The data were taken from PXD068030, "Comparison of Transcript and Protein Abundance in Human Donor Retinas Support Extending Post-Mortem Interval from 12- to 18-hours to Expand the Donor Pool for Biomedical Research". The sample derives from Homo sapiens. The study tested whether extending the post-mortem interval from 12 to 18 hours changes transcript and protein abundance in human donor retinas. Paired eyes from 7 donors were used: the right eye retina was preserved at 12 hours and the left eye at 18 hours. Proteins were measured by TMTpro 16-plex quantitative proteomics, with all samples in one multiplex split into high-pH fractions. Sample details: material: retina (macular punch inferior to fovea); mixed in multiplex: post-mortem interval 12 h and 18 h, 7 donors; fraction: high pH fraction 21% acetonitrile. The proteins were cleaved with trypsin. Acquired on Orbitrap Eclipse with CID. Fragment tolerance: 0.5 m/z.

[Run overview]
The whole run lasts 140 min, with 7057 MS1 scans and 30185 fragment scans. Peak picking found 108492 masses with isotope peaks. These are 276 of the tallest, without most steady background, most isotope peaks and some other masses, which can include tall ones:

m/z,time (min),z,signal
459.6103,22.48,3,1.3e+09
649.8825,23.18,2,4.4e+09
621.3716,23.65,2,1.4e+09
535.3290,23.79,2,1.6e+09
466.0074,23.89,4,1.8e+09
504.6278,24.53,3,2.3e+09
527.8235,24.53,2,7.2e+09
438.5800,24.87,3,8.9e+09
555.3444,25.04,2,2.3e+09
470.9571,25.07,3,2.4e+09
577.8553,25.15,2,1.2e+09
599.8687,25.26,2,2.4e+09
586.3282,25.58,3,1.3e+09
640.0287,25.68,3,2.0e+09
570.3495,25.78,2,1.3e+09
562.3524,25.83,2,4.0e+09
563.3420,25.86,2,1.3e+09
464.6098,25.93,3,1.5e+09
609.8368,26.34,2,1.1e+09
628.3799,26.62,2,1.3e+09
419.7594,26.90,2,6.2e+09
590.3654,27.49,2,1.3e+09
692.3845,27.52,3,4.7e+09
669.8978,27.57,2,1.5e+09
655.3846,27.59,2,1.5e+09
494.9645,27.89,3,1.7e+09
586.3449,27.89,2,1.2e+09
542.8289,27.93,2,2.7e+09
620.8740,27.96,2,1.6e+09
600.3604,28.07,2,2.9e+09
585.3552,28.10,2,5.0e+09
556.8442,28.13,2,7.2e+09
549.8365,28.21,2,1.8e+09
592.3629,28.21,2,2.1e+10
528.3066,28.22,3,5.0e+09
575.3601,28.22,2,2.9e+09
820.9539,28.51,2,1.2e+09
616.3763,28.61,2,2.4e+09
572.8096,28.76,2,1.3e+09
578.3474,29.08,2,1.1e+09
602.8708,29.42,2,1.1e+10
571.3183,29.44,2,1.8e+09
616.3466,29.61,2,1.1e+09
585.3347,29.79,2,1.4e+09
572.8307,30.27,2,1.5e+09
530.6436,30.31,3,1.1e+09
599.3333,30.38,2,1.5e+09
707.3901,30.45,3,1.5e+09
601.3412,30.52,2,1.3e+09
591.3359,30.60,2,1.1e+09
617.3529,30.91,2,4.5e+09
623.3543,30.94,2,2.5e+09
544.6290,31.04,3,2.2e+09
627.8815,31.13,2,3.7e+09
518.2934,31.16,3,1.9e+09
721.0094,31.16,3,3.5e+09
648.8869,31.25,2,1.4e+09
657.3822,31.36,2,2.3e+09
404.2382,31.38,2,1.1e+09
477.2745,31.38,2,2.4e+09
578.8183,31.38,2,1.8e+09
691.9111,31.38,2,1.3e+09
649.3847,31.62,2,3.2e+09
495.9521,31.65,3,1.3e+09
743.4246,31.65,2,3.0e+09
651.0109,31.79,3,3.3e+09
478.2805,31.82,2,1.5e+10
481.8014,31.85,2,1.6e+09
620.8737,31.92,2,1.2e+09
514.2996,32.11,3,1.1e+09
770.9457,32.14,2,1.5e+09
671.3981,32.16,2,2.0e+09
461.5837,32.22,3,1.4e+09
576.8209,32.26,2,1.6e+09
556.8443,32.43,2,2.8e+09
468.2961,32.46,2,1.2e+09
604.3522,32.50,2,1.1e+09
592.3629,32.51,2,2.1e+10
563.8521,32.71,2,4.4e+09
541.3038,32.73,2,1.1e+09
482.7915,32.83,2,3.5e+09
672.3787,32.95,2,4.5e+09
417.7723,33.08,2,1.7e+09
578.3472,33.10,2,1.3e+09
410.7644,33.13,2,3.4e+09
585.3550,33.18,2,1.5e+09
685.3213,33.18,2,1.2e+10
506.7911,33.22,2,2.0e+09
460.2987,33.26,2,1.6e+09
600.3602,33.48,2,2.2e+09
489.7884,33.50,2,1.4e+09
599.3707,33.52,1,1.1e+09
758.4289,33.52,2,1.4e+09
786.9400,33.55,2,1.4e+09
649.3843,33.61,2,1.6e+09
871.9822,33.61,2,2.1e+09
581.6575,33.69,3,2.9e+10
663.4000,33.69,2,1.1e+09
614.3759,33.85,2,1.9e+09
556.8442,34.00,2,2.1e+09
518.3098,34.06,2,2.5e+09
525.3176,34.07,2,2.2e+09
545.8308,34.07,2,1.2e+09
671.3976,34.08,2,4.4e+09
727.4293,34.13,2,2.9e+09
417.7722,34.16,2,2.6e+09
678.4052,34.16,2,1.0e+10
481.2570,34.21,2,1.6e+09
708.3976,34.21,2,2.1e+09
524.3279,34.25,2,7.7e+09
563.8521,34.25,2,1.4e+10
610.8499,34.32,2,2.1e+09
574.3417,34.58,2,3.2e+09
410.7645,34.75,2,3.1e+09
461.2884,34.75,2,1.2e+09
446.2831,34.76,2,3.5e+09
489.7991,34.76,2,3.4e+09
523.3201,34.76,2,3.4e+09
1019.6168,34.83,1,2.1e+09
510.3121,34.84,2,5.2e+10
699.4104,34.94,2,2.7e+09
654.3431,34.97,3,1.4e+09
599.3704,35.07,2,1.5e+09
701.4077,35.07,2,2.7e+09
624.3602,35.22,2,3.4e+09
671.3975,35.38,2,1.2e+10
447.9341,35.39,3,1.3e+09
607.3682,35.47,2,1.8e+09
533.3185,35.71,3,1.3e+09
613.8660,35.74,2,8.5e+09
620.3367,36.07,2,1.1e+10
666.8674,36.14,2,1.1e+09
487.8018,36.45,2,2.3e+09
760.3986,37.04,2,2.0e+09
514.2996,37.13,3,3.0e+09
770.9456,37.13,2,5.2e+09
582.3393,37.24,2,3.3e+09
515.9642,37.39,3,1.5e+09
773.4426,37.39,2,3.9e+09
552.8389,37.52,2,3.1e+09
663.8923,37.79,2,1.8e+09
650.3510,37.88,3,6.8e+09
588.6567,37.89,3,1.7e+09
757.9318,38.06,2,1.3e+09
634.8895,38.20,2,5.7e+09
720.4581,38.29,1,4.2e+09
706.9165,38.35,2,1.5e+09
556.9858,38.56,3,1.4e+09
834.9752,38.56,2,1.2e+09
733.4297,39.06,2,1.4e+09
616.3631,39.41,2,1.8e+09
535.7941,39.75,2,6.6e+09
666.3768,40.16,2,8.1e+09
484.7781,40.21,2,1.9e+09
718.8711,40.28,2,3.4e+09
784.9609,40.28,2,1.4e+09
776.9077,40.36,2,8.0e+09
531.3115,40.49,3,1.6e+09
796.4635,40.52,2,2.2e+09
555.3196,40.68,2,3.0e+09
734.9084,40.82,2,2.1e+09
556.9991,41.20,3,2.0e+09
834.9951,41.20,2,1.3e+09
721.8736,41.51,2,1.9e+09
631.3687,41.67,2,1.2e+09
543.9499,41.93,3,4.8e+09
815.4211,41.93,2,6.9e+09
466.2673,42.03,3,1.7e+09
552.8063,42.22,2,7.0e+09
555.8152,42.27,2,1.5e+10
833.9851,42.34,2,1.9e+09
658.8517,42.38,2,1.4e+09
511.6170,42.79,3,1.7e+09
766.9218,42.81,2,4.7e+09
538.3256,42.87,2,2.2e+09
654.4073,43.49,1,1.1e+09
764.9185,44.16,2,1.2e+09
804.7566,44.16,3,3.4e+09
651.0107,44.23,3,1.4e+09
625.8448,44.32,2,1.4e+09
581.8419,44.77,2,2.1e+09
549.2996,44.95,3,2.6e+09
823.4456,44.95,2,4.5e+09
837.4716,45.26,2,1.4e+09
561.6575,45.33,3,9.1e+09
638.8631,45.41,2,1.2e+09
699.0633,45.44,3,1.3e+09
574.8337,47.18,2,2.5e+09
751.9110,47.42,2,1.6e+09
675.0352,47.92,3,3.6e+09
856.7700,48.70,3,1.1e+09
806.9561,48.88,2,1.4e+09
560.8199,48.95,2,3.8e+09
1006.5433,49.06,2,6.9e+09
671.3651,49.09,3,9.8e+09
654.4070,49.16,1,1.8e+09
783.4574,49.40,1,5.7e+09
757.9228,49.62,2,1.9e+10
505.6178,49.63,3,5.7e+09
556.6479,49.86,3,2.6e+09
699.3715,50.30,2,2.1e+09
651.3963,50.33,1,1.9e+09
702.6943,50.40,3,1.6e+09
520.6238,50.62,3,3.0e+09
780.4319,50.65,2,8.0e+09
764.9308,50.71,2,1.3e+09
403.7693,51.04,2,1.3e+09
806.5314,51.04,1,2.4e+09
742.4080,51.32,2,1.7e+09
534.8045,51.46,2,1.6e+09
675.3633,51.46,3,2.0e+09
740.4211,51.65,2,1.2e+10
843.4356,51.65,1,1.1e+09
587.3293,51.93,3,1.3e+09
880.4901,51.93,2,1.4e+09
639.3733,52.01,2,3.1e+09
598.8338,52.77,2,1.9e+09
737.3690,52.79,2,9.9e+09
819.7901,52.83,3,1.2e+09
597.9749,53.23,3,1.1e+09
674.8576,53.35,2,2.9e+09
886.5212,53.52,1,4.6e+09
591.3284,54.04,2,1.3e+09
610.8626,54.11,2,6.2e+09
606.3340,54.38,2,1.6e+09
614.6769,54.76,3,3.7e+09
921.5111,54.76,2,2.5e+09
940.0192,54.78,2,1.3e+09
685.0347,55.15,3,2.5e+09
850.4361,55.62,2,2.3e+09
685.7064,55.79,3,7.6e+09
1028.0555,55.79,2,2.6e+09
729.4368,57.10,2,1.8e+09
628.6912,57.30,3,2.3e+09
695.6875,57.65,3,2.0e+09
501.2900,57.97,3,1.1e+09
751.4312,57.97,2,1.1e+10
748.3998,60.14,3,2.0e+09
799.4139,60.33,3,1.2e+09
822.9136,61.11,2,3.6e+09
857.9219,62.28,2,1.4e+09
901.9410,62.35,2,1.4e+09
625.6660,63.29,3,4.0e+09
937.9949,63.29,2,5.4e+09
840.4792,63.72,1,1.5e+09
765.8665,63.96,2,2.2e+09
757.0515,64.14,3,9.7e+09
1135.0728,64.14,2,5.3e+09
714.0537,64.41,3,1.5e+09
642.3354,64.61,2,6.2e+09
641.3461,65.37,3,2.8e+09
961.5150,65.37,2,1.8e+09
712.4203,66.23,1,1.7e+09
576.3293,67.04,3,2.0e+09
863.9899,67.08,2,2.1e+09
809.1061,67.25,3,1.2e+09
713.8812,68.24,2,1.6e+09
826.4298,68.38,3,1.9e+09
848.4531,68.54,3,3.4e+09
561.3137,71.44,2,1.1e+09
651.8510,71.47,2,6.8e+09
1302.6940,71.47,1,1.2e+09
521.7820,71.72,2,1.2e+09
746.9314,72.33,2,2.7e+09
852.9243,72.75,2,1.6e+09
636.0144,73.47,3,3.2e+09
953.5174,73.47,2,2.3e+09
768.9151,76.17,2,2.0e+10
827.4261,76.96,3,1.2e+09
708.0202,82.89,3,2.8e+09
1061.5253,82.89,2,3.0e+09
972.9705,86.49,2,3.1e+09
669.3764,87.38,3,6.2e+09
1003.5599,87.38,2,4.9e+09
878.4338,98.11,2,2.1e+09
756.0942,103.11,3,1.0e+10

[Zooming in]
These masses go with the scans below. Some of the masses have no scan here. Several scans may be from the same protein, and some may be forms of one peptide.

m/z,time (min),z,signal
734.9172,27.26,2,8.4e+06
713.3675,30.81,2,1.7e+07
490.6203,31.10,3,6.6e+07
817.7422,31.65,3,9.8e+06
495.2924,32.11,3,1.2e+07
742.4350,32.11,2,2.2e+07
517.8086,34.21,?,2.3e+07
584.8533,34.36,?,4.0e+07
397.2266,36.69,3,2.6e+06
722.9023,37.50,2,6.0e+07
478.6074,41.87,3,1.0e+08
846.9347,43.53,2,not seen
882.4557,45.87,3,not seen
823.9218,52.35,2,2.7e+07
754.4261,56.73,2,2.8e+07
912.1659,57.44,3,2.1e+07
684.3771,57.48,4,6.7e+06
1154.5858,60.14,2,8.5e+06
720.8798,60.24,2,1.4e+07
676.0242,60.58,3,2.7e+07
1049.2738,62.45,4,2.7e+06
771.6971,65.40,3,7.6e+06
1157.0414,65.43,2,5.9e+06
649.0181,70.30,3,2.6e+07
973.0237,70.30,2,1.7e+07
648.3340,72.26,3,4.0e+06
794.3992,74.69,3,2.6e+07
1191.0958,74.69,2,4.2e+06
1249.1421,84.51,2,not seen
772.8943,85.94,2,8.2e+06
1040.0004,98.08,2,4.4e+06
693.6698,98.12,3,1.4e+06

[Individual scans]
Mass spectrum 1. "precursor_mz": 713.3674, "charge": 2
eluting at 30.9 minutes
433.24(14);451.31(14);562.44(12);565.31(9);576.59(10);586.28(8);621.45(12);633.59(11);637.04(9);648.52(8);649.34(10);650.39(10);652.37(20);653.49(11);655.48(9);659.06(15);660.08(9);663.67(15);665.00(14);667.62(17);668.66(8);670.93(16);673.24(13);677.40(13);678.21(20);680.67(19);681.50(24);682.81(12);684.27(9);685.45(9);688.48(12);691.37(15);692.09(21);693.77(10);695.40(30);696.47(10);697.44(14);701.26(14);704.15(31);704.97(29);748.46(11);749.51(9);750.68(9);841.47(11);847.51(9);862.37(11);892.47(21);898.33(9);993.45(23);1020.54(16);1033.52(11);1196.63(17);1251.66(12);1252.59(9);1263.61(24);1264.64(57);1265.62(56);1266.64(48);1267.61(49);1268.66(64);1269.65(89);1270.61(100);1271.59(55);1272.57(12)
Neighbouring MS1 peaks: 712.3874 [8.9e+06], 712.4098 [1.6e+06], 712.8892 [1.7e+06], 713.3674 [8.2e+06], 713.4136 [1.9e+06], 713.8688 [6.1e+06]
Identified fragments: {"433.24": "b(1)", "678.21": "b(3)", "704.15": "prec-18^2", "748.46": "y(6)", "862.37": "y(7)", "892.47": "b(5)", "993.45": "y(8)", "1020.54": "b(6)", "1251.66": "b(8)", "1252.59": "b(8) 13C"}
Peptide: (+304.21)-QMNTLQC(+57.02)AR
Match probability: 90%
Could also be: -
From: Solute carrier family 25 member 33 (SLC25A33, Q9BSK2)

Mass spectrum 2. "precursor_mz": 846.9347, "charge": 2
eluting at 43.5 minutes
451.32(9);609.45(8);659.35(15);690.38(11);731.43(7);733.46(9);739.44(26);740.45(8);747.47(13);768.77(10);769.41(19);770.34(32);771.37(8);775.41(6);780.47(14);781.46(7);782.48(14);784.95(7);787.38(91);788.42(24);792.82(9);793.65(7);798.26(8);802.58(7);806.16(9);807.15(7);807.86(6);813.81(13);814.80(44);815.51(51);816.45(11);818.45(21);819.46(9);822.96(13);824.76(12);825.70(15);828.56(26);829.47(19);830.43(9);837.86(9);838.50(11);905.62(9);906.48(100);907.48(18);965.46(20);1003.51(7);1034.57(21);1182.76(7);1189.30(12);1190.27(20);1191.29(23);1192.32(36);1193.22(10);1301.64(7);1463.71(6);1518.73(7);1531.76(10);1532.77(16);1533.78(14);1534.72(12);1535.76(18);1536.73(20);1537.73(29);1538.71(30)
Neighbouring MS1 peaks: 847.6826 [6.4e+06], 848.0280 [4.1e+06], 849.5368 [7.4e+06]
Identified fragments: {"659.35": "y(5)", "690.38": "b(4)", "769.41": "y(6)-18", "770.34": "y(6)-17", "771.37": "y(6)-17 13C", "787.38": "y(6)", "788.42": "y(6) 13C", "837.86": "prec-18^2", "906.48": "b(6)", "907.48": "b(6) 13C", "1003.51": "y(8)", "1034.57": "b(7)", "1301.64": "y(11)", "1518.73": "b(11)"}
Peptide: (+304.21)-SANLTDQPSWNR
Match probability: 99%
Could also be: -
From: Homeobox protein Meis1 (MEIS1, O00470)

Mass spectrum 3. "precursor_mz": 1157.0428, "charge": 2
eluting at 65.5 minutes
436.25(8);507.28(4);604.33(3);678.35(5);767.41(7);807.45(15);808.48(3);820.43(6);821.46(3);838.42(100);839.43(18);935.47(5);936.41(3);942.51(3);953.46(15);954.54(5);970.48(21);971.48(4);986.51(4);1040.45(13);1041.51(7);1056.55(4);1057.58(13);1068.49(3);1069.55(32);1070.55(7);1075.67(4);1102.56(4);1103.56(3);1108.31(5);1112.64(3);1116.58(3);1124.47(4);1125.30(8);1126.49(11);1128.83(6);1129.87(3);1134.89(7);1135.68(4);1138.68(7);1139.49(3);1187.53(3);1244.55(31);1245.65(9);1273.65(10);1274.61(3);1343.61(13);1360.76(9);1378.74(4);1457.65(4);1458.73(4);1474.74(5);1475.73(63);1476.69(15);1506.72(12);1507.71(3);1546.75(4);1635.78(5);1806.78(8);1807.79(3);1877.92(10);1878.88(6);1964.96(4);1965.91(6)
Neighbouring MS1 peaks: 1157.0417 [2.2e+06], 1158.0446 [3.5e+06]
Identified fragments: {"436.25": "b(1)", "507.28": "b(2)", "678.35": "b(4)", "767.41": "y(6)", "807.45": "b(5)", "808.48": "b(5) 13C", "820.43": "y(7)-18", "838.42": "y(7)", "839.43": "y(7) 13C", "935.47": "y(8)-18", "942.51": "a(6)", "953.46": "y(8) or b(6)-17", "970.48": "b(6)", "971.48": "b(6) 13C", "1040.45": "y(9)", "1069.55": "b(7)", "1070.55": "b(7) 13C", "1126.49": "b(8)", "1187.53": "y(10)", "1244.55": "y(11)", "1245.65": "y(11) 13C", "1273.65": "b(9)", "1274.61": "b(9) 13C", "1343.61": "y(12)", "1360.76": "b(10)", "1457.65": "b(11)-18", "1475.73": "b(11)", "1476.69": "b(11) 13C", "1506.72": "y(13)", "1507.71": "y(13) 13C", "1546.75": "b(12)", "1635.78": "y(14)", "1806.78": "y(16)", "1807.79": "y(16) 13C", "1877.92": "y(17)", "1878.88": "y(17) 13C"}
Peptide: (+304.21)-MAGNEYVGFSN(+0.98)ATFQSER
Match probability: 99%
Could also be: -
From: Glutaminase kidney isoform, mitochondrial (GLS, O94925)

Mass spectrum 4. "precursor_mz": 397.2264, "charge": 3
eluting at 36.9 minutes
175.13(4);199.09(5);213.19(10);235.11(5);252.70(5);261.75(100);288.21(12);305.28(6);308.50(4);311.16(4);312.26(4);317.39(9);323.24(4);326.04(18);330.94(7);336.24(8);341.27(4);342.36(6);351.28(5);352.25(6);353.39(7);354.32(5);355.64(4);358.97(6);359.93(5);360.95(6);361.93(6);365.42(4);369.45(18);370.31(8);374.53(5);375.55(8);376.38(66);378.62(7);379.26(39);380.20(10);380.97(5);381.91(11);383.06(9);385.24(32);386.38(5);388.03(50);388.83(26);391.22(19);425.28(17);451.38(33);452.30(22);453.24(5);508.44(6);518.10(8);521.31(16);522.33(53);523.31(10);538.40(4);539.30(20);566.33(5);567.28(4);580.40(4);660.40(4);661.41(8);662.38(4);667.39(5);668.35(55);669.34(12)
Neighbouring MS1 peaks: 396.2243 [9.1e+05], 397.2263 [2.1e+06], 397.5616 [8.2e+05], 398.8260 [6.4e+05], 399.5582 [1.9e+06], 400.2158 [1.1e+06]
Identified fragments: {"175.13": "y(1)", "213.19": "y(3)^2", "261.75": "y(4)^2", "288.21": "y(2)", "317.39": "y(5)-18^2", "391.22": "prec-18^3", "425.28": "y(3)", "521.31": "b(2)-18", "522.33": "y(4)", "523.31": "y(4) 13C", "539.30": "b(2)", "668.35": "b(3)", "669.34": "b(3) 13C"}
Peptide: (+304.21)-FSEPHLR
Match probability: 99%
Could also be: -
From: GPI-N-acetylgalactosamine transferase PGAP4 (PGAP4, Q9BRR3)

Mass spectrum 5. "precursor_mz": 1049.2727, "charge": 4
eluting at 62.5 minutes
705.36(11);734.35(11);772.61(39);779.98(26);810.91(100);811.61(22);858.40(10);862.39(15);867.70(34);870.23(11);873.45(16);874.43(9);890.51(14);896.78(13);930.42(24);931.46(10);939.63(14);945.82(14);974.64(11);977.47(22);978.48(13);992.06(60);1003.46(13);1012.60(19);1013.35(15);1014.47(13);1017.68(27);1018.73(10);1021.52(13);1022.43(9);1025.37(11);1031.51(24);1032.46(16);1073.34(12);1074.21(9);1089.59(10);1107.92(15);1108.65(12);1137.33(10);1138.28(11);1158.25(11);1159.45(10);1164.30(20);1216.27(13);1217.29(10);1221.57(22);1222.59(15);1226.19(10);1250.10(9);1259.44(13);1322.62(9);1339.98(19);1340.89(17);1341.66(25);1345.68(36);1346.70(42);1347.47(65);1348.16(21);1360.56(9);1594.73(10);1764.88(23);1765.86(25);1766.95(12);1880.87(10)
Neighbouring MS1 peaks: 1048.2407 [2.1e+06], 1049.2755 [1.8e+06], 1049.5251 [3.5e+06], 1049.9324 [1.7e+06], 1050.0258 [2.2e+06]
Identified fragments: {"705.36": "y(6)", "862.39": "b(5)", "867.70": "b(15)^3", "873.45": "y(8)", "874.43": "y(8) 13C", "930.42": "y(9)", "931.46": "y(9) 13C", "945.82": "b(17)^3", "977.47": "b(6)", "978.48": "b(6) 13C", "992.06": "y(22)^3", "1031.51": "y(10)", "1032.46": "y(10) 13C", "1221.57": "b(8)", "1222.59": "b(8) 13C", "1360.56": "y(13)", "1594.73": "y(15)", "1764.88": "y(17)", "1765.86": "y(17) 13C"}
Peptide: (+304.21)-DEALEDEDNK(+304.21)K(+304.21)DDGISFSNQTGPAWAGSER
Match probability: 99%
Could also be: -
From: Eukaryotic translation initiation factor 2 subunit 2 (EIF2S2, P20042)

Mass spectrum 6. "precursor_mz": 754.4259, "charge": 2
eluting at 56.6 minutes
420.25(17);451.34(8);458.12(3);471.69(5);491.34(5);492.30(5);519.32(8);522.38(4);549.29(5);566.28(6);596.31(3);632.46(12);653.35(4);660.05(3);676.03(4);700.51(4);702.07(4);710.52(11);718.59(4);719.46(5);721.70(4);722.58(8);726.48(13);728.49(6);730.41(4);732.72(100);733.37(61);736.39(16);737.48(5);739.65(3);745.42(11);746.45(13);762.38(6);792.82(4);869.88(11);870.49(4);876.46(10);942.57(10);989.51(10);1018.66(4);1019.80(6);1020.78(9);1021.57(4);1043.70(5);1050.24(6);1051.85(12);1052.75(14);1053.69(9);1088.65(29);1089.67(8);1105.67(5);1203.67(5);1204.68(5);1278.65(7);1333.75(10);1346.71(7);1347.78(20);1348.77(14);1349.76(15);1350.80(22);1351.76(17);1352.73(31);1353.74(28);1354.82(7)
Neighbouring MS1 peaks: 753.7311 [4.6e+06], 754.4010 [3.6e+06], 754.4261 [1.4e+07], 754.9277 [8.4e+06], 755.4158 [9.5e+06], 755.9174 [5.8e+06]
Identified fragments: {"420.25": "b(1)", "491.34": "a(2)", "519.32": "b(2)", "549.29": "y(4)-17", "566.28": "y(4)", "632.46": "b(3)", "718.59": "a(4)", "728.49": "b(4)-18", "746.45": "b(4)", "762.38": "y(6)", "876.46": "y(7)", "942.57": "b(6)", "989.51": "y(8)", "1088.65": "y(9)", "1089.67": "y(9) 13C", "1105.67": "b(7)", "1204.68": "b(8)", "1333.75": "b(9)"}
Peptide: (+304.21)-DVLNPVYVER
Match probability: 99%
Could also be: -
From: Nondiscriminating glutamyl-tRNA synthetase EARS2, mitochondrial (EARS2, Q5JPH6)

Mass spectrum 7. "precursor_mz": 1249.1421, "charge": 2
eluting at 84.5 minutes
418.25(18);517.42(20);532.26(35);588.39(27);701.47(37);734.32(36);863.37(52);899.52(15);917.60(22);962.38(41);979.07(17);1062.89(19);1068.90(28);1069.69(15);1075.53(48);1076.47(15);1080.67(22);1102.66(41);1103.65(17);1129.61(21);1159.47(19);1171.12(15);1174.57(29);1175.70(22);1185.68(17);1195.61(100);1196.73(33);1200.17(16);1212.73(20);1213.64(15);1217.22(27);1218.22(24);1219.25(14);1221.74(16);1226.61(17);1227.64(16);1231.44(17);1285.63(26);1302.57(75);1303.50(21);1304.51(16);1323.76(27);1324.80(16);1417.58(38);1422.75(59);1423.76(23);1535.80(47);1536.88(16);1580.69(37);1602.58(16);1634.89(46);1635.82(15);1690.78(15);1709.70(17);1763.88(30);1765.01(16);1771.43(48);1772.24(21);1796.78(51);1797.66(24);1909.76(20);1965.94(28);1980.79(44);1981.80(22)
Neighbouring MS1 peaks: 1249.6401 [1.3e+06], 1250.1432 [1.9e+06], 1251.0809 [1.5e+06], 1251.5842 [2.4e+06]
Identified fragments: {"418.25": "b(1) or y(3)", "517.42": "b(2)", "532.26": "y(4)", "588.39": "b(3)", "701.47": "b(4)", "734.32": "y(6)", "863.37": "y(7)", "899.52": "b(6)-18", "917.60": "b(6)", "962.38": "y(8)", "1075.53": "y(9)", "1076.47": "y(9) 13C", "1080.67": "b(7)", "1174.57": "y(10)", "1175.70": "y(10) 13C", "1195.61": "b(8)", "1196.73": "b(8) 13C", "1285.63": "y(11)-17", "1302.57": "y(11)", "1303.50": "y(11) 13C", "1323.76": "b(9)", "1324.80": "b(9) 13C", "1417.58": "y(12)", "1422.75": "b(10)", "1423.76": "b(10) 13C", "1535.80": "b(11)", "1536.88": "b(11) 13C", "1580.69": "y(13)", "1634.89": "b(12)", "1635.82": "b(12) 13C", "1709.70": "y(14)", "1763.88": "b(13)", "1765.01": "b(13) 13C", "1796.78": "y(15)", "1797.66": "y(15) 13C", "1909.76": "y(16)", "1965.94": "b(15)", "1980.79": "y(17)", "1981.80": "y(17) 13C"}
Peptide: (+304.21)-LVALSEYDQVLVESDNENR
Match probability: 99%
Could also be: -
From: Guanine nucleotide-binding protein G(q) subunit alpha (GNAQ, P50148) (or a close relative)

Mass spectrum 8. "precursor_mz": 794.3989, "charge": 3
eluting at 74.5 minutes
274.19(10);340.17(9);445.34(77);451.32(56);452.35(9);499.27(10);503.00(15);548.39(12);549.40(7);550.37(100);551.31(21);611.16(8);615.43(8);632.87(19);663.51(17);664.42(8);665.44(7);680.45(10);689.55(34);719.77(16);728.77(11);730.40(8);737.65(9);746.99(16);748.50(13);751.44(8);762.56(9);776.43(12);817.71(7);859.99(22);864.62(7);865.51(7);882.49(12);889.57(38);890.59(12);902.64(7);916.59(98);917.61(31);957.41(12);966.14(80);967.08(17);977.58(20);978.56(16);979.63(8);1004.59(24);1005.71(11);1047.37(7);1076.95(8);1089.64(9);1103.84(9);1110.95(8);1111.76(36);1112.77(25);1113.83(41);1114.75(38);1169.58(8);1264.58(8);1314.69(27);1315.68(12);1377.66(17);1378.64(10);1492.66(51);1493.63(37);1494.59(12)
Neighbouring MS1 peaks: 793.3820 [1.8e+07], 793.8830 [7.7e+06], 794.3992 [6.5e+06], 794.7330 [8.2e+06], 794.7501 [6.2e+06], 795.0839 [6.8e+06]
Identified fragments: {"445.34": "y(5)^2", "451.32": "y(1)", "452.35": "y(1) 13C", "503.00": "y(6)^2", "550.37": "y(2)", "551.31": "y(2) 13C", "615.43": "b(2)", "632.87": "b(8)^2", "663.51": "y(3)", "664.42": "y(3) 13C", "680.45": "b(9)-18^2", "689.55": "b(9)^2", "730.40": "b(3)", "746.99": "b(10)^2", "859.99": "b(12)^2", "889.57": "y(5)", "890.59": "y(5) 13C", "916.59": "b(13)^2", "957.41": "y(14)^2 or b(14)-18^2", "966.14": "b(14)^2", "977.58": "b(5)", "978.56": "b(5) 13C", "1004.59": "y(6)", "1005.71": "y(6) 13C", "1264.58": "b(8)", "1377.66": "b(9)", "1378.64": "b(9) 13C", "1492.66": "b(10)", "1493.63": "b(10) 13C"}
Peptide: (+304.21)-YFDSC(+57.02)N(+0.98)GDLDPEIVK(+304.21)
Match probability: 95%
Could also be: -
From: Cyclin-dependent kinase 5 (CDK5, Q00535)

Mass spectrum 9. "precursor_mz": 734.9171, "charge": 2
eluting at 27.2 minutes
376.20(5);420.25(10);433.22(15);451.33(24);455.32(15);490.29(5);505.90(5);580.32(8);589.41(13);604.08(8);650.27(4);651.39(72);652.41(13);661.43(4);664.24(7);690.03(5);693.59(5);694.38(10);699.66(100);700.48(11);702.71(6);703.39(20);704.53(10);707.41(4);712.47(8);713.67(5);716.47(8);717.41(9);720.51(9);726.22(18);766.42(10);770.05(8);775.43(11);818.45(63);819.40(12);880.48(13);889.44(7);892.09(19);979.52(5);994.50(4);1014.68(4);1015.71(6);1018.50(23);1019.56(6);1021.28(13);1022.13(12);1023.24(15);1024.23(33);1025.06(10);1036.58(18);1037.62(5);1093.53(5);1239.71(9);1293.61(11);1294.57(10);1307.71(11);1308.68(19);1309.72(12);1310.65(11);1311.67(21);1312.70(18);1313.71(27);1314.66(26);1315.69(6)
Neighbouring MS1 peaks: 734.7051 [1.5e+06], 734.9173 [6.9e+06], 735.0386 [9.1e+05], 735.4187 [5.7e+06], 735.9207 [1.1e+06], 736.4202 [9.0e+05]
Identified fragments: {"433.22": "b(1)", "451.33": "y(1)", "490.29": "b(2)", "580.32": "y(2)", "589.41": "b(3)", "651.39": "y(3)", "652.41": "y(3) 13C", "703.39": "b(4)", "704.53": "b(4) 13C", "726.22": "prec-18^2", "766.42": "y(4)", "818.45": "b(5)", "819.40": "b(5) 13C", "880.48": "y(5)", "889.44": "b(6)", "979.52": "y(6)", "1018.50": "b(7)", "1036.58": "y(7)", "1037.62": "y(7) 13C"}
Peptide: (+304.21)-QGVNN(+0.98)AEK(+304.21)
Match probability: 99%
Could also be: -
From: Glutaminase kidney isoform, mitochondrial (GLS, O94925)

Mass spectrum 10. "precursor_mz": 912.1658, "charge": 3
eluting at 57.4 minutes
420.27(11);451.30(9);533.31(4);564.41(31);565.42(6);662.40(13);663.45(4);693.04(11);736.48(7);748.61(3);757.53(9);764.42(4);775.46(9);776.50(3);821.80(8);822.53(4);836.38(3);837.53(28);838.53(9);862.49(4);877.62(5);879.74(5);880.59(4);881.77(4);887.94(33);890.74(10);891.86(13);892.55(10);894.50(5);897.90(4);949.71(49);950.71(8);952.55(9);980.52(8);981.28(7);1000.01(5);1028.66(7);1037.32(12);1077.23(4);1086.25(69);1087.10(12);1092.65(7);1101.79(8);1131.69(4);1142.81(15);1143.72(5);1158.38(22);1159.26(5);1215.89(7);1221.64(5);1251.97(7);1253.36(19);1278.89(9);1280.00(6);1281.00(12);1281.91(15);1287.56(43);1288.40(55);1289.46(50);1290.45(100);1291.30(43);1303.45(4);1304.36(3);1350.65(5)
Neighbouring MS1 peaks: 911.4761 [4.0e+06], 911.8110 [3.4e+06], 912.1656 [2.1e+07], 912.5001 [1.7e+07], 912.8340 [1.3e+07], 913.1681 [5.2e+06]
Identified fragments: {"420.27": "b(1)", "451.30": "y(1)", "533.31": "b(2)", "564.41": "y(2)", "565.42": "y(2) 13C", "662.40": "b(3)", "663.45": "b(3) 13C", "693.04": "y(7)^2", "736.48": "y(4)", "757.53": "y(8)^2 or b(4)-18", "775.46": "b(4)", "776.50": "b(4) 13C", "837.53": "y(5)", "838.53": "y(5) 13C", "862.49": "b(5)", "891.86": "b(10)^2", "949.71": "b(11)^2", "952.55": "y(6)", "980.52": "y(12)^2", "1000.01": "b(12)^2", "1037.32": "y(13)^2", "1086.25": "b(14)^2", "1092.65": "b(7)", "1101.79": "y(14)^2", "1142.81": "b(15)^2", "1158.38": "y(15)^2", "1221.64": "b(8)", "1350.65": "b(9)"}
Peptide: (+304.21)-DIEISTEEEK(+304.21)DTGDLK(+304.21)
Match probability: 99%
Could also be: -
From: La-related protein 7 (LARP7, Q4G0J3)

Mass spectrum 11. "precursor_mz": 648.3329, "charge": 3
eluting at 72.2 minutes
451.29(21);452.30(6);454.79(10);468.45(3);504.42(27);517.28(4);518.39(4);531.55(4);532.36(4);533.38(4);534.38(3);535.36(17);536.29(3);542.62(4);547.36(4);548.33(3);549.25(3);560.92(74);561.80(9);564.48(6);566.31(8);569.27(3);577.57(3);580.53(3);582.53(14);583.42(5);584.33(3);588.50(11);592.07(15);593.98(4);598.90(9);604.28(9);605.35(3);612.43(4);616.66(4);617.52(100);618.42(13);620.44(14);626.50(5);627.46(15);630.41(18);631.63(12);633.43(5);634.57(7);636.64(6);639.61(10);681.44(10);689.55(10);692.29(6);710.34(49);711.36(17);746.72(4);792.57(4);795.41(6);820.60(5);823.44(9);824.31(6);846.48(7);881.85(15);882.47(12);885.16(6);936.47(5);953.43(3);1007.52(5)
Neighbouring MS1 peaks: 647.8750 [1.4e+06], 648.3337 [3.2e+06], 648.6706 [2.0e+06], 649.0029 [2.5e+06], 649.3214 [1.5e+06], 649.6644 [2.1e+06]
Identified fragments: {"451.29": "y(3)", "452.30": "y(3) 13C", "504.42": "b(7)^2", "518.39": "y(9)^2", "560.92": "b(8)^2", "566.31": "y(4)", "617.52": "b(9)^2", "689.55": "b(11)^2", "710.34": "y(6)", "711.36": "y(6) 13C", "795.41": "b(5)", "823.44": "y(7)", "824.31": "y(7) 13C", "936.47": "y(8)", "1007.52": "b(7)"}
Peptide: (+304.21)-ASGC(+57.02)DIVILGSDFER
Match probability: 90%
Could also be: -
From: DmX-like protein 1 (DMXL1, Q9Y485)

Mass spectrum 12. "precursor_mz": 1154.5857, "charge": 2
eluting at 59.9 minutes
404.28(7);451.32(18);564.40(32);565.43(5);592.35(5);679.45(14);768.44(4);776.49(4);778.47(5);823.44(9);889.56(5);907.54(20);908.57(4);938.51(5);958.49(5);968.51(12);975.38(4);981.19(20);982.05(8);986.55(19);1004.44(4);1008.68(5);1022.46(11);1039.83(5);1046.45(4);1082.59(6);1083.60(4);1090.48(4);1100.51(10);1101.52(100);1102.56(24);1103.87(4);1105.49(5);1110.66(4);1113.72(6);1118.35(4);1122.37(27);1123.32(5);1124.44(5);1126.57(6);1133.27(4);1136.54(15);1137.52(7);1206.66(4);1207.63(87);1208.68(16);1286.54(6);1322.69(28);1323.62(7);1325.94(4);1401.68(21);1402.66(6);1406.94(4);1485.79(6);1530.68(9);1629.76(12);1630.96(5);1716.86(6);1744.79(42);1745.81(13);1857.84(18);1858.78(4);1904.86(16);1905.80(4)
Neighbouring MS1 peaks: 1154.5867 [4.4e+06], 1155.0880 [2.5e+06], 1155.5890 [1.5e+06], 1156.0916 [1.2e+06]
Identified fragments: {"404.28": "b(1)", "451.32": "y(1)", "564.40": "y(2) or a(3)", "592.35": "b(3)", "679.45": "y(3)", "778.47": "y(4)", "823.44": "b(6)", "889.56": "y(5)-18", "907.54": "y(5)", "908.57": "y(5) 13C", "958.49": "a(7)", "968.51": "b(7)-18", "986.55": "b(7)", "1022.46": "y(6)", "1101.52": "b(8)", "1102.56": "b(8) 13C", "1207.63": "y(8)", "1208.68": "y(8) 13C", "1286.54": "b(10)", "1322.69": "y(9)", "1323.62": "y(9) 13C", "1401.68": "b(11)", "1402.66": "b(11) 13C", "1485.79": "y(10)", "1530.68": "b(12)", "1629.76": "b(13)", "1630.96": "b(13) 13C", "1716.86": "y(13)", "1744.79": "b(14)", "1745.81": "b(14) 13C", "1857.84": "b(15)", "1858.78": "b(15) 13C", "1904.86": "y(15)", "1905.80": "y(15) 13C"}
Peptide: (+304.21)-VGMGSSYN(+0.98)GQDEVDIK(+304.21)
Match probability: 95%
Could also be: -
From: Alpha-ketoglutarate-dependent dioxygenase FTO (FTO, Q9C0B1)

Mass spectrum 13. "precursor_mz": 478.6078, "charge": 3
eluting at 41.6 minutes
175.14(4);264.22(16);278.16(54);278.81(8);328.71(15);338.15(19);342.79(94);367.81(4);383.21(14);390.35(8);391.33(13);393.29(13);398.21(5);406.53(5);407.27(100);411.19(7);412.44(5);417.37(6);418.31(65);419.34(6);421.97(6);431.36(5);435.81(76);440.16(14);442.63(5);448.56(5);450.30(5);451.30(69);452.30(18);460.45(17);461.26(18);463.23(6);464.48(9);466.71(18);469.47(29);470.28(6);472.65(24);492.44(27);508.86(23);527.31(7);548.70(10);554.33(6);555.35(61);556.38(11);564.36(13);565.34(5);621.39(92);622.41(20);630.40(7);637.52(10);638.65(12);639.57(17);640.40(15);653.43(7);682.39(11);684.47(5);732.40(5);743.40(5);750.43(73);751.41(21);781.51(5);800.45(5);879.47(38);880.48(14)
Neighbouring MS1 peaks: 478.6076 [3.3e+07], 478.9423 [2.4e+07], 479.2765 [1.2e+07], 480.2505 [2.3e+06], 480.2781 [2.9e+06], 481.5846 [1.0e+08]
Identified fragments: {"175.14": "y(1)", "278.16": "b(2)^2", "338.15": "y(2)", "342.79": "b(3)^2", "390.35": "a(1)", "398.21": "b(4)-18^2", "407.27": "b(4)^2", "418.31": "b(1)", "419.34": "b(1) 13C", "435.81": "b(5)^2", "440.16": "y(7)^2", "451.30": "y(3)", "452.30": "y(3) 13C", "472.65": "prec-18^3", "492.44": "b(6)^2", "508.86": "y(8)^2", "527.31": "a(2)", "548.70": "b(7)^2", "555.35": "b(2)", "556.38": "b(2) 13C", "564.36": "y(4)", "565.34": "y(4) 13C", "621.39": "y(5)", "622.41": "y(5) 13C", "630.40": "b(8)^2", "684.47": "b(3)", "732.40": "y(6)-18", "750.43": "y(6)", "751.41": "y(6) 13C", "879.47": "y(7)", "880.48": "y(7) 13C"}
Peptide: (+304.21)-LHEEGIIYR
Match probability: 99%
Could also be: -
From: Valine--tRNA ligase (VARS1, P26640)

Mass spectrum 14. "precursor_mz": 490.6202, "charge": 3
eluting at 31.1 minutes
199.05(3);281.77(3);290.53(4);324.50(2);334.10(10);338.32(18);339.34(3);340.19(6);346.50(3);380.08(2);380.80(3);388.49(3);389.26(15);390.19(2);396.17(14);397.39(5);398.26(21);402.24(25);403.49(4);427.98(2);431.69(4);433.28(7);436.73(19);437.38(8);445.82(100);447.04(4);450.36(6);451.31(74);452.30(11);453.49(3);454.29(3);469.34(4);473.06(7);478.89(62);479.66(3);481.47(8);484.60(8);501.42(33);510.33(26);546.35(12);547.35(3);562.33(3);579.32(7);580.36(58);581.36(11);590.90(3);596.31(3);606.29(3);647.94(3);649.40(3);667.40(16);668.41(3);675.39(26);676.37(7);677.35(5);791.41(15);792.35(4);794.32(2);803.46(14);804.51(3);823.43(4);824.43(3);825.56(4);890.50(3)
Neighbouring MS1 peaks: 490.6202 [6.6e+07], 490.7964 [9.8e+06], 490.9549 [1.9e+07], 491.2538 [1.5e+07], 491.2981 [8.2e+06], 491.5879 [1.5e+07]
Identified fragments: {"334.10": "y(3)^2", "338.32": "b(3)^2", "389.26": "y(4)-18^2", "398.26": "y(4)^2", "402.24": "b(4)^2", "436.73": "b(5)-18^2", "445.82": "b(5)^2", "451.31": "y(1)", "452.30": "y(1) 13C", "484.60": "prec-18^3", "501.42": "b(6)-18^2", "510.33": "b(6)^2 or y(6)-18^2", "546.35": "b(2)", "547.35": "b(2) 13C", "562.33": "y(2)-18", "580.36": "y(2)", "581.36": "y(2) 13C", "649.40": "y(3)-18", "667.40": "y(3)", "668.41": "y(3) 13C", "675.39": "b(3)", "676.37": "b(3) 13C", "803.46": "b(4)", "804.51": "b(4) 13C", "890.50": "b(5)"}
Peptide: (+304.21)-QLEQSEK(+304.21)
Match probability: 99%
Could also be: -
From: Protein RUFY3 (RUFY3, Q7L099)

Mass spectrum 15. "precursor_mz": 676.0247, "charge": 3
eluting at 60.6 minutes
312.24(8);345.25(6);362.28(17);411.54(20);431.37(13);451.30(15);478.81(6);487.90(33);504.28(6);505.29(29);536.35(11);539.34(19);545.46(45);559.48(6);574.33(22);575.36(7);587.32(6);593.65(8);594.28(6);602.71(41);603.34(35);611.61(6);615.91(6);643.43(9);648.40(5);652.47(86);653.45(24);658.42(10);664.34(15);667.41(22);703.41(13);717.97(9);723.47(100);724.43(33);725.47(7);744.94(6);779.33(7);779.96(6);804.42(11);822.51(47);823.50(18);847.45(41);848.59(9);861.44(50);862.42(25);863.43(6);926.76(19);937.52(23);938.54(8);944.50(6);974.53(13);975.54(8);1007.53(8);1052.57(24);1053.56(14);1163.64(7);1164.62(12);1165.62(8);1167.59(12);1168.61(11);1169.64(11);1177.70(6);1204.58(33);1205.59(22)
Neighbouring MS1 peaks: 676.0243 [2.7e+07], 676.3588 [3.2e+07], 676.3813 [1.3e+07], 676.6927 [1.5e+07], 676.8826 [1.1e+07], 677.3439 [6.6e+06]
Identified fragments: {"312.24": "y(2)", "362.28": "b(4)^2", "431.37": "y(7)^2", "478.81": "y(8)-18^2", "487.90": "y(8)^2", "536.35": "y(9)-18^2", "539.34": "b(2)", "545.46": "y(9)^2", "574.33": "y(4)", "575.36": "y(4) 13C", "602.71": "y(10)^2", "643.43": "y(11)-18^2", "652.47": "y(11)^2 or b(3)", "703.41": "y(5)", "717.97": "b(11)-18^2", "723.47": "b(4)", "724.43": "b(4) 13C", "779.96": "y(14)^2", "804.42": "y(6)", "822.51": "b(5)", "823.50": "b(5) 13C", "861.44": "y(7)", "862.42": "y(7) 13C", "926.76": "b(14)^2", "937.52": "b(6)", "938.54": "b(6) 13C", "974.53": "y(8)", "975.54": "y(8) 13C", "1052.57": "b(7)", "1053.56": "b(7) 13C", "1204.58": "y(10)", "1205.59": "y(10) 13C"}
Peptide: (+304.21)-YAIAVN(+0.98)DLGTEYVHR
Match probability: 99%
Could also be: -
From: Glutaminase kidney isoform, mitochondrial (GLS, O94925)

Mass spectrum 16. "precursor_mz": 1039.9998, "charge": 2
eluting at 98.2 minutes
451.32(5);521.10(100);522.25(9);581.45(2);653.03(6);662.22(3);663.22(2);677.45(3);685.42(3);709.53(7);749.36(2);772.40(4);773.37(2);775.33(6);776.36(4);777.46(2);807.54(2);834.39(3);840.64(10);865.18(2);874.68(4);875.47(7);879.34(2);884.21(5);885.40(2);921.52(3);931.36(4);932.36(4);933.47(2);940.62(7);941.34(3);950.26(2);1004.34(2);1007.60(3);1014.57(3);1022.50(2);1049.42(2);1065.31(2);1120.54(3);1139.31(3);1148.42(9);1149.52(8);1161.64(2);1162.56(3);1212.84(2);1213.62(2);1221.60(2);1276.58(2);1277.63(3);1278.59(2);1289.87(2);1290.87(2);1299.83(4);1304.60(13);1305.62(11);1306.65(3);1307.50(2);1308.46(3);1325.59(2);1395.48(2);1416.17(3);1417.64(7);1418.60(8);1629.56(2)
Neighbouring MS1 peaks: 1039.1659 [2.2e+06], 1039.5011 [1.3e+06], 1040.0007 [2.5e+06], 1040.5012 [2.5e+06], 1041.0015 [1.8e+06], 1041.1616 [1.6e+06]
Identified fragments: {"662.22": "y(5)", "775.33": "y(6)", "776.36": "y(6) 13C", "834.39": "b(5)", "921.52": "b(6)", "931.36": "y(8)", "1049.42": "b(7)", "1120.54": "a(8)", "1148.42": "b(8)", "1149.52": "b(8) 13C", "1276.58": "a(10)", "1304.60": "b(10)", "1305.62": "b(10) 13C", "1417.64": "b(11)"}
Peptide: (+304.21)-GEDLDSQVGVIDFSMY
Match probability: 90%
Could also be: -
From: Protein RUFY3 (RUFY3, Q7L099) (or a close relative)

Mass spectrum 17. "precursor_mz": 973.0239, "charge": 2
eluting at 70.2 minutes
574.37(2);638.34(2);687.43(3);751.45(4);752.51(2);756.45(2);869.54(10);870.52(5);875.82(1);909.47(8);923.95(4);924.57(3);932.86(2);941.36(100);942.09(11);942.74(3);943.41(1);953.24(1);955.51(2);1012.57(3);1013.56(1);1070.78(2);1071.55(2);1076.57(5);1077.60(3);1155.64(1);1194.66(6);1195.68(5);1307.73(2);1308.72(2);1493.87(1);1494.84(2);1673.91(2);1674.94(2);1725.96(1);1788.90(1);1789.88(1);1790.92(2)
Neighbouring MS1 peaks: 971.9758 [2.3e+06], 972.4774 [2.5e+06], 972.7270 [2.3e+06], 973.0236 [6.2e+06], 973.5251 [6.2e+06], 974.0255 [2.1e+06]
Identified fragments: {"638.34": "b(3)", "751.45": "b(4)", "752.51": "b(4) 13C", "756.45": "y(6)", "869.54": "y(7)", "870.52": "y(7) 13C", "1076.57": "b(7)", "1077.60": "b(7) 13C", "1194.66": "y(10)", "1195.68": "y(10) 13C", "1673.91": "b(12)", "1674.94": "b(12) 13C"}
Peptide: (+304.21)-M(+15.99)GELPLDINIQEPR
Match probability: 90%
Could also be: -
From: Sideroflexin-3 (SFXN3, Q9BWM7)

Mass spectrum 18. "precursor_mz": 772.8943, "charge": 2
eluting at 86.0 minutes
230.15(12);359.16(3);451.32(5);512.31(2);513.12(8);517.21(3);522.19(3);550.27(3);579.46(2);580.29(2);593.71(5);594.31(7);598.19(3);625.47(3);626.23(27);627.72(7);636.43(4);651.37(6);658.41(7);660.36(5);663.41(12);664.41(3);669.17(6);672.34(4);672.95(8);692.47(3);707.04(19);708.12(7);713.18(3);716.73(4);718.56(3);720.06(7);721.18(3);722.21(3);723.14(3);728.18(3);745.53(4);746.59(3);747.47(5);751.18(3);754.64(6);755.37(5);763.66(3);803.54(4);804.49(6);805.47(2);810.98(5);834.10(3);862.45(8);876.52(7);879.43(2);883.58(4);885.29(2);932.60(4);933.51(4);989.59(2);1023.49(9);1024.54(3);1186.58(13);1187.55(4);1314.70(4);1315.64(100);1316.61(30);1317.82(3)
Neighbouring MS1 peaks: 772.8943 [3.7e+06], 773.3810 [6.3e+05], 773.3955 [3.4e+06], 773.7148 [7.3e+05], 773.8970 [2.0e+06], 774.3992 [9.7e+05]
Identified fragments: {"230.15": "y(2)", "359.16": "y(3)", "522.19": "y(4)", "660.36": "b(3)", "669.17": "y(5)", "747.47": "b(4)", "876.52": "b(5)", "885.29": "y(7)", "1023.49": "b(6)", "1024.54": "b(6) 13C", "1186.58": "b(7)", "1187.55": "b(7) 13C", "1315.64": "b(8)", "1316.61": "b(8) 13C"}
Peptide: (+304.21)-ELLSEFYEPN
Match probability: 99%
Could also be: -
From: Protein RUFY3 (RUFY3, Q7L099)

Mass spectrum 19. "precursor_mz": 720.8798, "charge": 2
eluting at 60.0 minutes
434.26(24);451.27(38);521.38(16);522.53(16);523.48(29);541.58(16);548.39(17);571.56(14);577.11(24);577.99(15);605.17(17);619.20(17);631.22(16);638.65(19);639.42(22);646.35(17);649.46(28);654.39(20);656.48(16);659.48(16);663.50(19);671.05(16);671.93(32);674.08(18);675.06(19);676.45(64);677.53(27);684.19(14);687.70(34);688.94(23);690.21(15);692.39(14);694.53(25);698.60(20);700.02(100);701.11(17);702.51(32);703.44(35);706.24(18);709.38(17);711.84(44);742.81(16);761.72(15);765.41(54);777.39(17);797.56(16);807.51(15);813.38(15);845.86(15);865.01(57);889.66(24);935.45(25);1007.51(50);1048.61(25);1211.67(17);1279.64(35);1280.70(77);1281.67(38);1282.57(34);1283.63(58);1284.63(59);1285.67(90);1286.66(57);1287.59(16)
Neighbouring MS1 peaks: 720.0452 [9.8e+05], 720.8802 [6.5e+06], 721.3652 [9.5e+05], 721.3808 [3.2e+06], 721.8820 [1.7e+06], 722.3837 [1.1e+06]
Identified fragments: {"434.26": "b(1)", "676.45": "b(3)", "677.53": "b(3) 13C", "711.84": "prec-18^2", "765.41": "y(6)", "807.51": "b(4)", "935.45": "b(5)", "1007.51": "y(8)", "1048.61": "b(6)"}
Peptide: (+304.21)-ELEMQISMR
Match probability: 90%
Could also be: -
From: Protein RUFY3 (RUFY3, Q7L099)

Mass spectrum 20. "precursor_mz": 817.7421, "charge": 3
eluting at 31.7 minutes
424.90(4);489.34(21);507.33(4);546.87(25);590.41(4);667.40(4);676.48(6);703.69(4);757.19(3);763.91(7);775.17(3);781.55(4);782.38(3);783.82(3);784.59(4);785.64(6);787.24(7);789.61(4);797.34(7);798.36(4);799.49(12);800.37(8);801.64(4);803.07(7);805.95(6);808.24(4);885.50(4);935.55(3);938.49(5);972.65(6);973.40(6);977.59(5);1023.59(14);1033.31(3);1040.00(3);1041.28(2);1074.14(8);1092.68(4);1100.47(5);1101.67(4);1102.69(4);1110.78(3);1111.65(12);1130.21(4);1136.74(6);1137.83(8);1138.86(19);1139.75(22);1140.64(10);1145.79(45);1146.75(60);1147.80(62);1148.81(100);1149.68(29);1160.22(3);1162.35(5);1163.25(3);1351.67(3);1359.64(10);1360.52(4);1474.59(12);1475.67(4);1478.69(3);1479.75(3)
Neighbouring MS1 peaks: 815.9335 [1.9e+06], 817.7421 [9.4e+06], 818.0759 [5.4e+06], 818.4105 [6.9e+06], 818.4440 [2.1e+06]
Identified fragments: {"489.34": "b(2)-18 or y(5)^2", "507.33": "b(2)", "546.87": "y(6)^2", "590.41": "y(2)-17", "676.48": "y(9)^2", "783.82": "y(11)^2", "885.50": "b(5)", "977.59": "y(5)", "1023.59": "y(15)^2", "1092.68": "y(6)", "1100.47": "b(7)", "1138.86": "b(15)^2", "1351.67": "y(9)", "1359.64": "b(10)", "1360.52": "b(10) 13C", "1474.59": "b(11)", "1475.67": "b(11) 13C"}
Peptide: (+304.21)-TTC(+57.02)MSSQGSDDEQIK(+304.21)R
Match probability: 99%
Could also be: -
From: Septin-10 (SEPTIN10, Q9P0V9)

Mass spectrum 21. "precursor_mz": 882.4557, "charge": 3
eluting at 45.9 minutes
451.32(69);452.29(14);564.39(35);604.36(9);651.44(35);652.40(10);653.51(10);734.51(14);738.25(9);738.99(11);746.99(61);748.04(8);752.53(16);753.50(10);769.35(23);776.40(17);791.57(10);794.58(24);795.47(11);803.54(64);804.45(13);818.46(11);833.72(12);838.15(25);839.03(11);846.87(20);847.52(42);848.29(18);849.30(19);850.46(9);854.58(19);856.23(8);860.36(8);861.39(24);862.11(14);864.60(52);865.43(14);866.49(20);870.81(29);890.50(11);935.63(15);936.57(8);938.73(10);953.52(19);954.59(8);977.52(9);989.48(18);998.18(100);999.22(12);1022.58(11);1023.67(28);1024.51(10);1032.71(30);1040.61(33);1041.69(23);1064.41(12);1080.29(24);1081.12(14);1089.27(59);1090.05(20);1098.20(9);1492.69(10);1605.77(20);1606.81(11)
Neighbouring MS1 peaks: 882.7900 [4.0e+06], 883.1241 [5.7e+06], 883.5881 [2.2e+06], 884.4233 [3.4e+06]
Identified fragments: {"451.32": "y(1)", "452.29": "y(1) 13C", "564.39": "y(2)", "604.36": "b(3)", "651.44": "y(3)", "652.40": "y(3) 13C", "734.51": "y(11)^2 or y(4)-18", "746.99": "b(12)^2", "752.53": "y(4)", "776.40": "b(5)", "791.57": "y(12)^2", "794.58": "b(13)-18^2", "803.54": "b(13)^2", "846.87": "b(14)^2", "866.49": "y(5)", "890.50": "b(6)", "935.63": "y(15)^2", "953.52": "y(6)", "954.59": "y(6) 13C", "977.52": "b(7)", "998.18": "b(17)^2", "1022.58": "y(7)-18", "1032.71": "b(18)-18^2", "1040.61": "y(7)", "1064.41": "b(8)", "1089.27": "b(19)-18^2", "1098.20": "b(19)^2", "1492.69": "b(12)", "1605.77": "b(13)", "1606.81": "b(13) 13C"}
Peptide: (+304.21)-PSDTANSSNQDALSSNTSLK(+304.21)
Match probability: 99%
Could also be: -
From: ER membrane protein complex subunit 5 (MMGT1, Q8N4V1)

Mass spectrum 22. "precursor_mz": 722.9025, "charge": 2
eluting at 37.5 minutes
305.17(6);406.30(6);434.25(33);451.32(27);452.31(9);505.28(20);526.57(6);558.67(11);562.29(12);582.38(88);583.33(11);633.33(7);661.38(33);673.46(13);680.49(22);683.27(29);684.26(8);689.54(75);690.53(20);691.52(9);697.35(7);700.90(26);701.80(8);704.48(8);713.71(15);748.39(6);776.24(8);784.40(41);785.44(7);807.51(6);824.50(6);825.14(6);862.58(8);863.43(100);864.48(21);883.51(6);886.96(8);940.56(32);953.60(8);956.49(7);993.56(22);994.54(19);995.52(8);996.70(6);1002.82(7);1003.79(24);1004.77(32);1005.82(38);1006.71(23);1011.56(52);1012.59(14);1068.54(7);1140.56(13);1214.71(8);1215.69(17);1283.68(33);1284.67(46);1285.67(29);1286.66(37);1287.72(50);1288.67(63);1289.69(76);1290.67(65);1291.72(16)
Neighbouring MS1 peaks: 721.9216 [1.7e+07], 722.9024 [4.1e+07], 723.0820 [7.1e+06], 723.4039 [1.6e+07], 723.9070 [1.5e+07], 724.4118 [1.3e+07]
Identified fragments: {"406.30": "a(1)", "434.25": "b(1)", "451.32": "y(1)", "452.31": "y(1) 13C", "505.28": "b(2)", "562.29": "b(3)", "582.38": "y(2)", "583.33": "y(2) 13C", "633.33": "a(4)", "661.38": "b(4)", "697.35": "y(3)", "713.71": "prec-18^2", "748.39": "b(5)", "784.40": "y(4)", "785.44": "y(4) 13C", "863.43": "b(6)", "864.48": "b(6) 13C", "883.51": "y(5)", "940.56": "y(6)", "993.56": "y(7)-18", "1011.56": "y(7)", "1012.59": "y(7) 13C"}
Peptide: (+304.21)-EAGVSDMK(+304.21)
Match probability: 99%
Could also be: -
From: Podocalyxin (PODXL, O00592)

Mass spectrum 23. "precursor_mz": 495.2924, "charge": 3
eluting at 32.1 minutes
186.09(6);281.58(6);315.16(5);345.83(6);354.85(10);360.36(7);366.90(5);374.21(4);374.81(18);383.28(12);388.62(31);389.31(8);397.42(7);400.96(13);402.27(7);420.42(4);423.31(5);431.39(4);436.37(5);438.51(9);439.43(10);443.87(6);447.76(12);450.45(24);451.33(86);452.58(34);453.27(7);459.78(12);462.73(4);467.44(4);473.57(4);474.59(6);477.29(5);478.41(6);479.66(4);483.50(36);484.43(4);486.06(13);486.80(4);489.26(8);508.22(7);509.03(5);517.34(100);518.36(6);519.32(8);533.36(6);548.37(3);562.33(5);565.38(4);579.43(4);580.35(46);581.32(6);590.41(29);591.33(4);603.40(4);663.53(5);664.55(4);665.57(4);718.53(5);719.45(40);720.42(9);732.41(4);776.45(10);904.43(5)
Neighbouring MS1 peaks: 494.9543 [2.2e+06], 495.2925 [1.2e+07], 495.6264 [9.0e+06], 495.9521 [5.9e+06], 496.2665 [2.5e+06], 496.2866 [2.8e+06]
Identified fragments: {"354.85": "y(3)^2", "383.28": "y(4)^2", "388.62": "b(5)^2", "447.76": "y(5)^2", "451.33": "y(1)", "483.50": "y(6)^2", "517.34": "b(7)^2", "519.32": "b(2)", "580.35": "y(2)", "581.32": "y(2) 13C", "590.41": "b(3)", "591.33": "b(3) 13C", "719.45": "b(4)", "720.42": "b(4) 13C", "776.45": "b(5)", "904.43": "b(6)"}
Peptide: (+304.21)-TIAEGQEK(+304.21)
Match probability: 99%
Could also be: -
From: Glutaminase kidney isoform, mitochondrial (GLS, O94925)

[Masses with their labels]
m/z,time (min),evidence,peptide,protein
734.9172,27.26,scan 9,(+304.21)-QGVNN(+0.98)AEK(+304.21),GLS
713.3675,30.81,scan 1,(+304.21)-QMNTLQC(+57.02)AR,SLC25A33
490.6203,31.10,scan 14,(+304.21)-QLEQSEK(+304.21),RUFY3
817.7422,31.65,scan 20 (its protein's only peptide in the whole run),(+304.21)-TTC(+57.02)MSSQGSDDEQIK(+304.21)R,SEPTIN10 (rests on one peptide)
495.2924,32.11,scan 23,(+304.21)-TIAEGQEK(+304.21),GLS
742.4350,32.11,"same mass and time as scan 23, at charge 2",(+304.21)-TIAEGQEK(+304.21),GLS
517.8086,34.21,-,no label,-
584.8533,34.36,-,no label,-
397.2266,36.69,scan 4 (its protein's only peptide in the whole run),(+304.21)-FSEPHLR,PGAP4 (rests on one peptide)
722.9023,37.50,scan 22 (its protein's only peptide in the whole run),(+304.21)-EAGVSDMK(+304.21),PODXL (rests on one peptide)
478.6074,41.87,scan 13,(+304.21)-LHEEGIIYR,VARS1
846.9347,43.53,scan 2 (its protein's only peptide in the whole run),(+304.21)-SANLTDQPSWNR,MEIS1 (rests on one peptide)
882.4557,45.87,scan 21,(+304.21)-PSDTANSSNQDALSSNTSLK(+304.21),MMGT1
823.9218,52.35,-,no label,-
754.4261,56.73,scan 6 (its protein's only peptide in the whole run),(+304.21)-DVLNPVYVER,EARS2 (rests on one peptide)
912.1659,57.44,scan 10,(+304.21)-DIEISTEEEK(+304.21)DTGDLK(+304.21),LARP7
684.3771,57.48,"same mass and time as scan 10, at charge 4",(+304.21)-DIEISTEEEK(+304.21)DTGDLK(+304.21),LARP7
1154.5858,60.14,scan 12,(+304.21)-VGMGSSYN(+0.98)GQDEVDIK(+304.21),FTO
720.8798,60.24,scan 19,(+304.21)-ELEMQISMR,RUFY3
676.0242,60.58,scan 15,(+304.21)-YAIAVN(+0.98)DLGTEYVHR,GLS
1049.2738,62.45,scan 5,(+304.21)-DEALEDEDNK(+304.21)K(+304.21)DDGISFSNQTGPAWAGSER,EIF2S2
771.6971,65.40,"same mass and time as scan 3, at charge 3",(+304.21)-MAGNEYVGFSN(+0.98)ATFQSER,GLS
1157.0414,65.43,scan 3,(+304.21)-MAGNEYVGFSN(+0.98)ATFQSER,GLS
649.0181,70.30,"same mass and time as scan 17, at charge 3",(+304.21)-M(+15.99)GELPLDINIQEPR,SFXN3
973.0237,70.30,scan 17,(+304.21)-M(+15.99)GELPLDINIQEPR,SFXN3
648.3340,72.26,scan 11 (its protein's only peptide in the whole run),(+304.21)-ASGC(+57.02)DIVILGSDFER,DMXL1 (rests on one peptide)
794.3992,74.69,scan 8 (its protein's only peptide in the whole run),(+304.21)-YFDSC(+57.02)N(+0.98)GDLDPEIVK(+304.21),CDK5 (rests on one peptide)
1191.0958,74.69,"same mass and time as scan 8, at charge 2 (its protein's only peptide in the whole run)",(+304.21)-YFDSC(+57.02)N(+0.98)GDLDPEIVK(+304.21),CDK5 (rests on one peptide)
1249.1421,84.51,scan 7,(+304.21)-LVALSEYDQVLVESDNENR,GNAQ (or a close relative)
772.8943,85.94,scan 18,(+304.21)-ELLSEFYEPN,RUFY3
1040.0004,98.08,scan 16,(+304.21)-GEDLDSQVGVIDFSMY,RUFY3 (or a close relative)
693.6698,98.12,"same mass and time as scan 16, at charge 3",(+304.21)-GEDLDSQVGVIDFSMY,RUFY3 (or a close relative)

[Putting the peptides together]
- Scans 3, 9, 15 and 23: 4 peptides of Glutaminase kidney isoform, mitochondrial (GLS, O94925). These scans cover residues 146-153, 293-307, 347-354 and 365-382 of its 669 residues.
- Scans 14, 16, 18 and 19: 4 peptides of Protein RUFY3 (RUFY3, Q7L099). These scans cover residues 188-197, 226-241, 362-370 and 442-448 of its 469 residues. 1 of the peptides could also come from a close relative.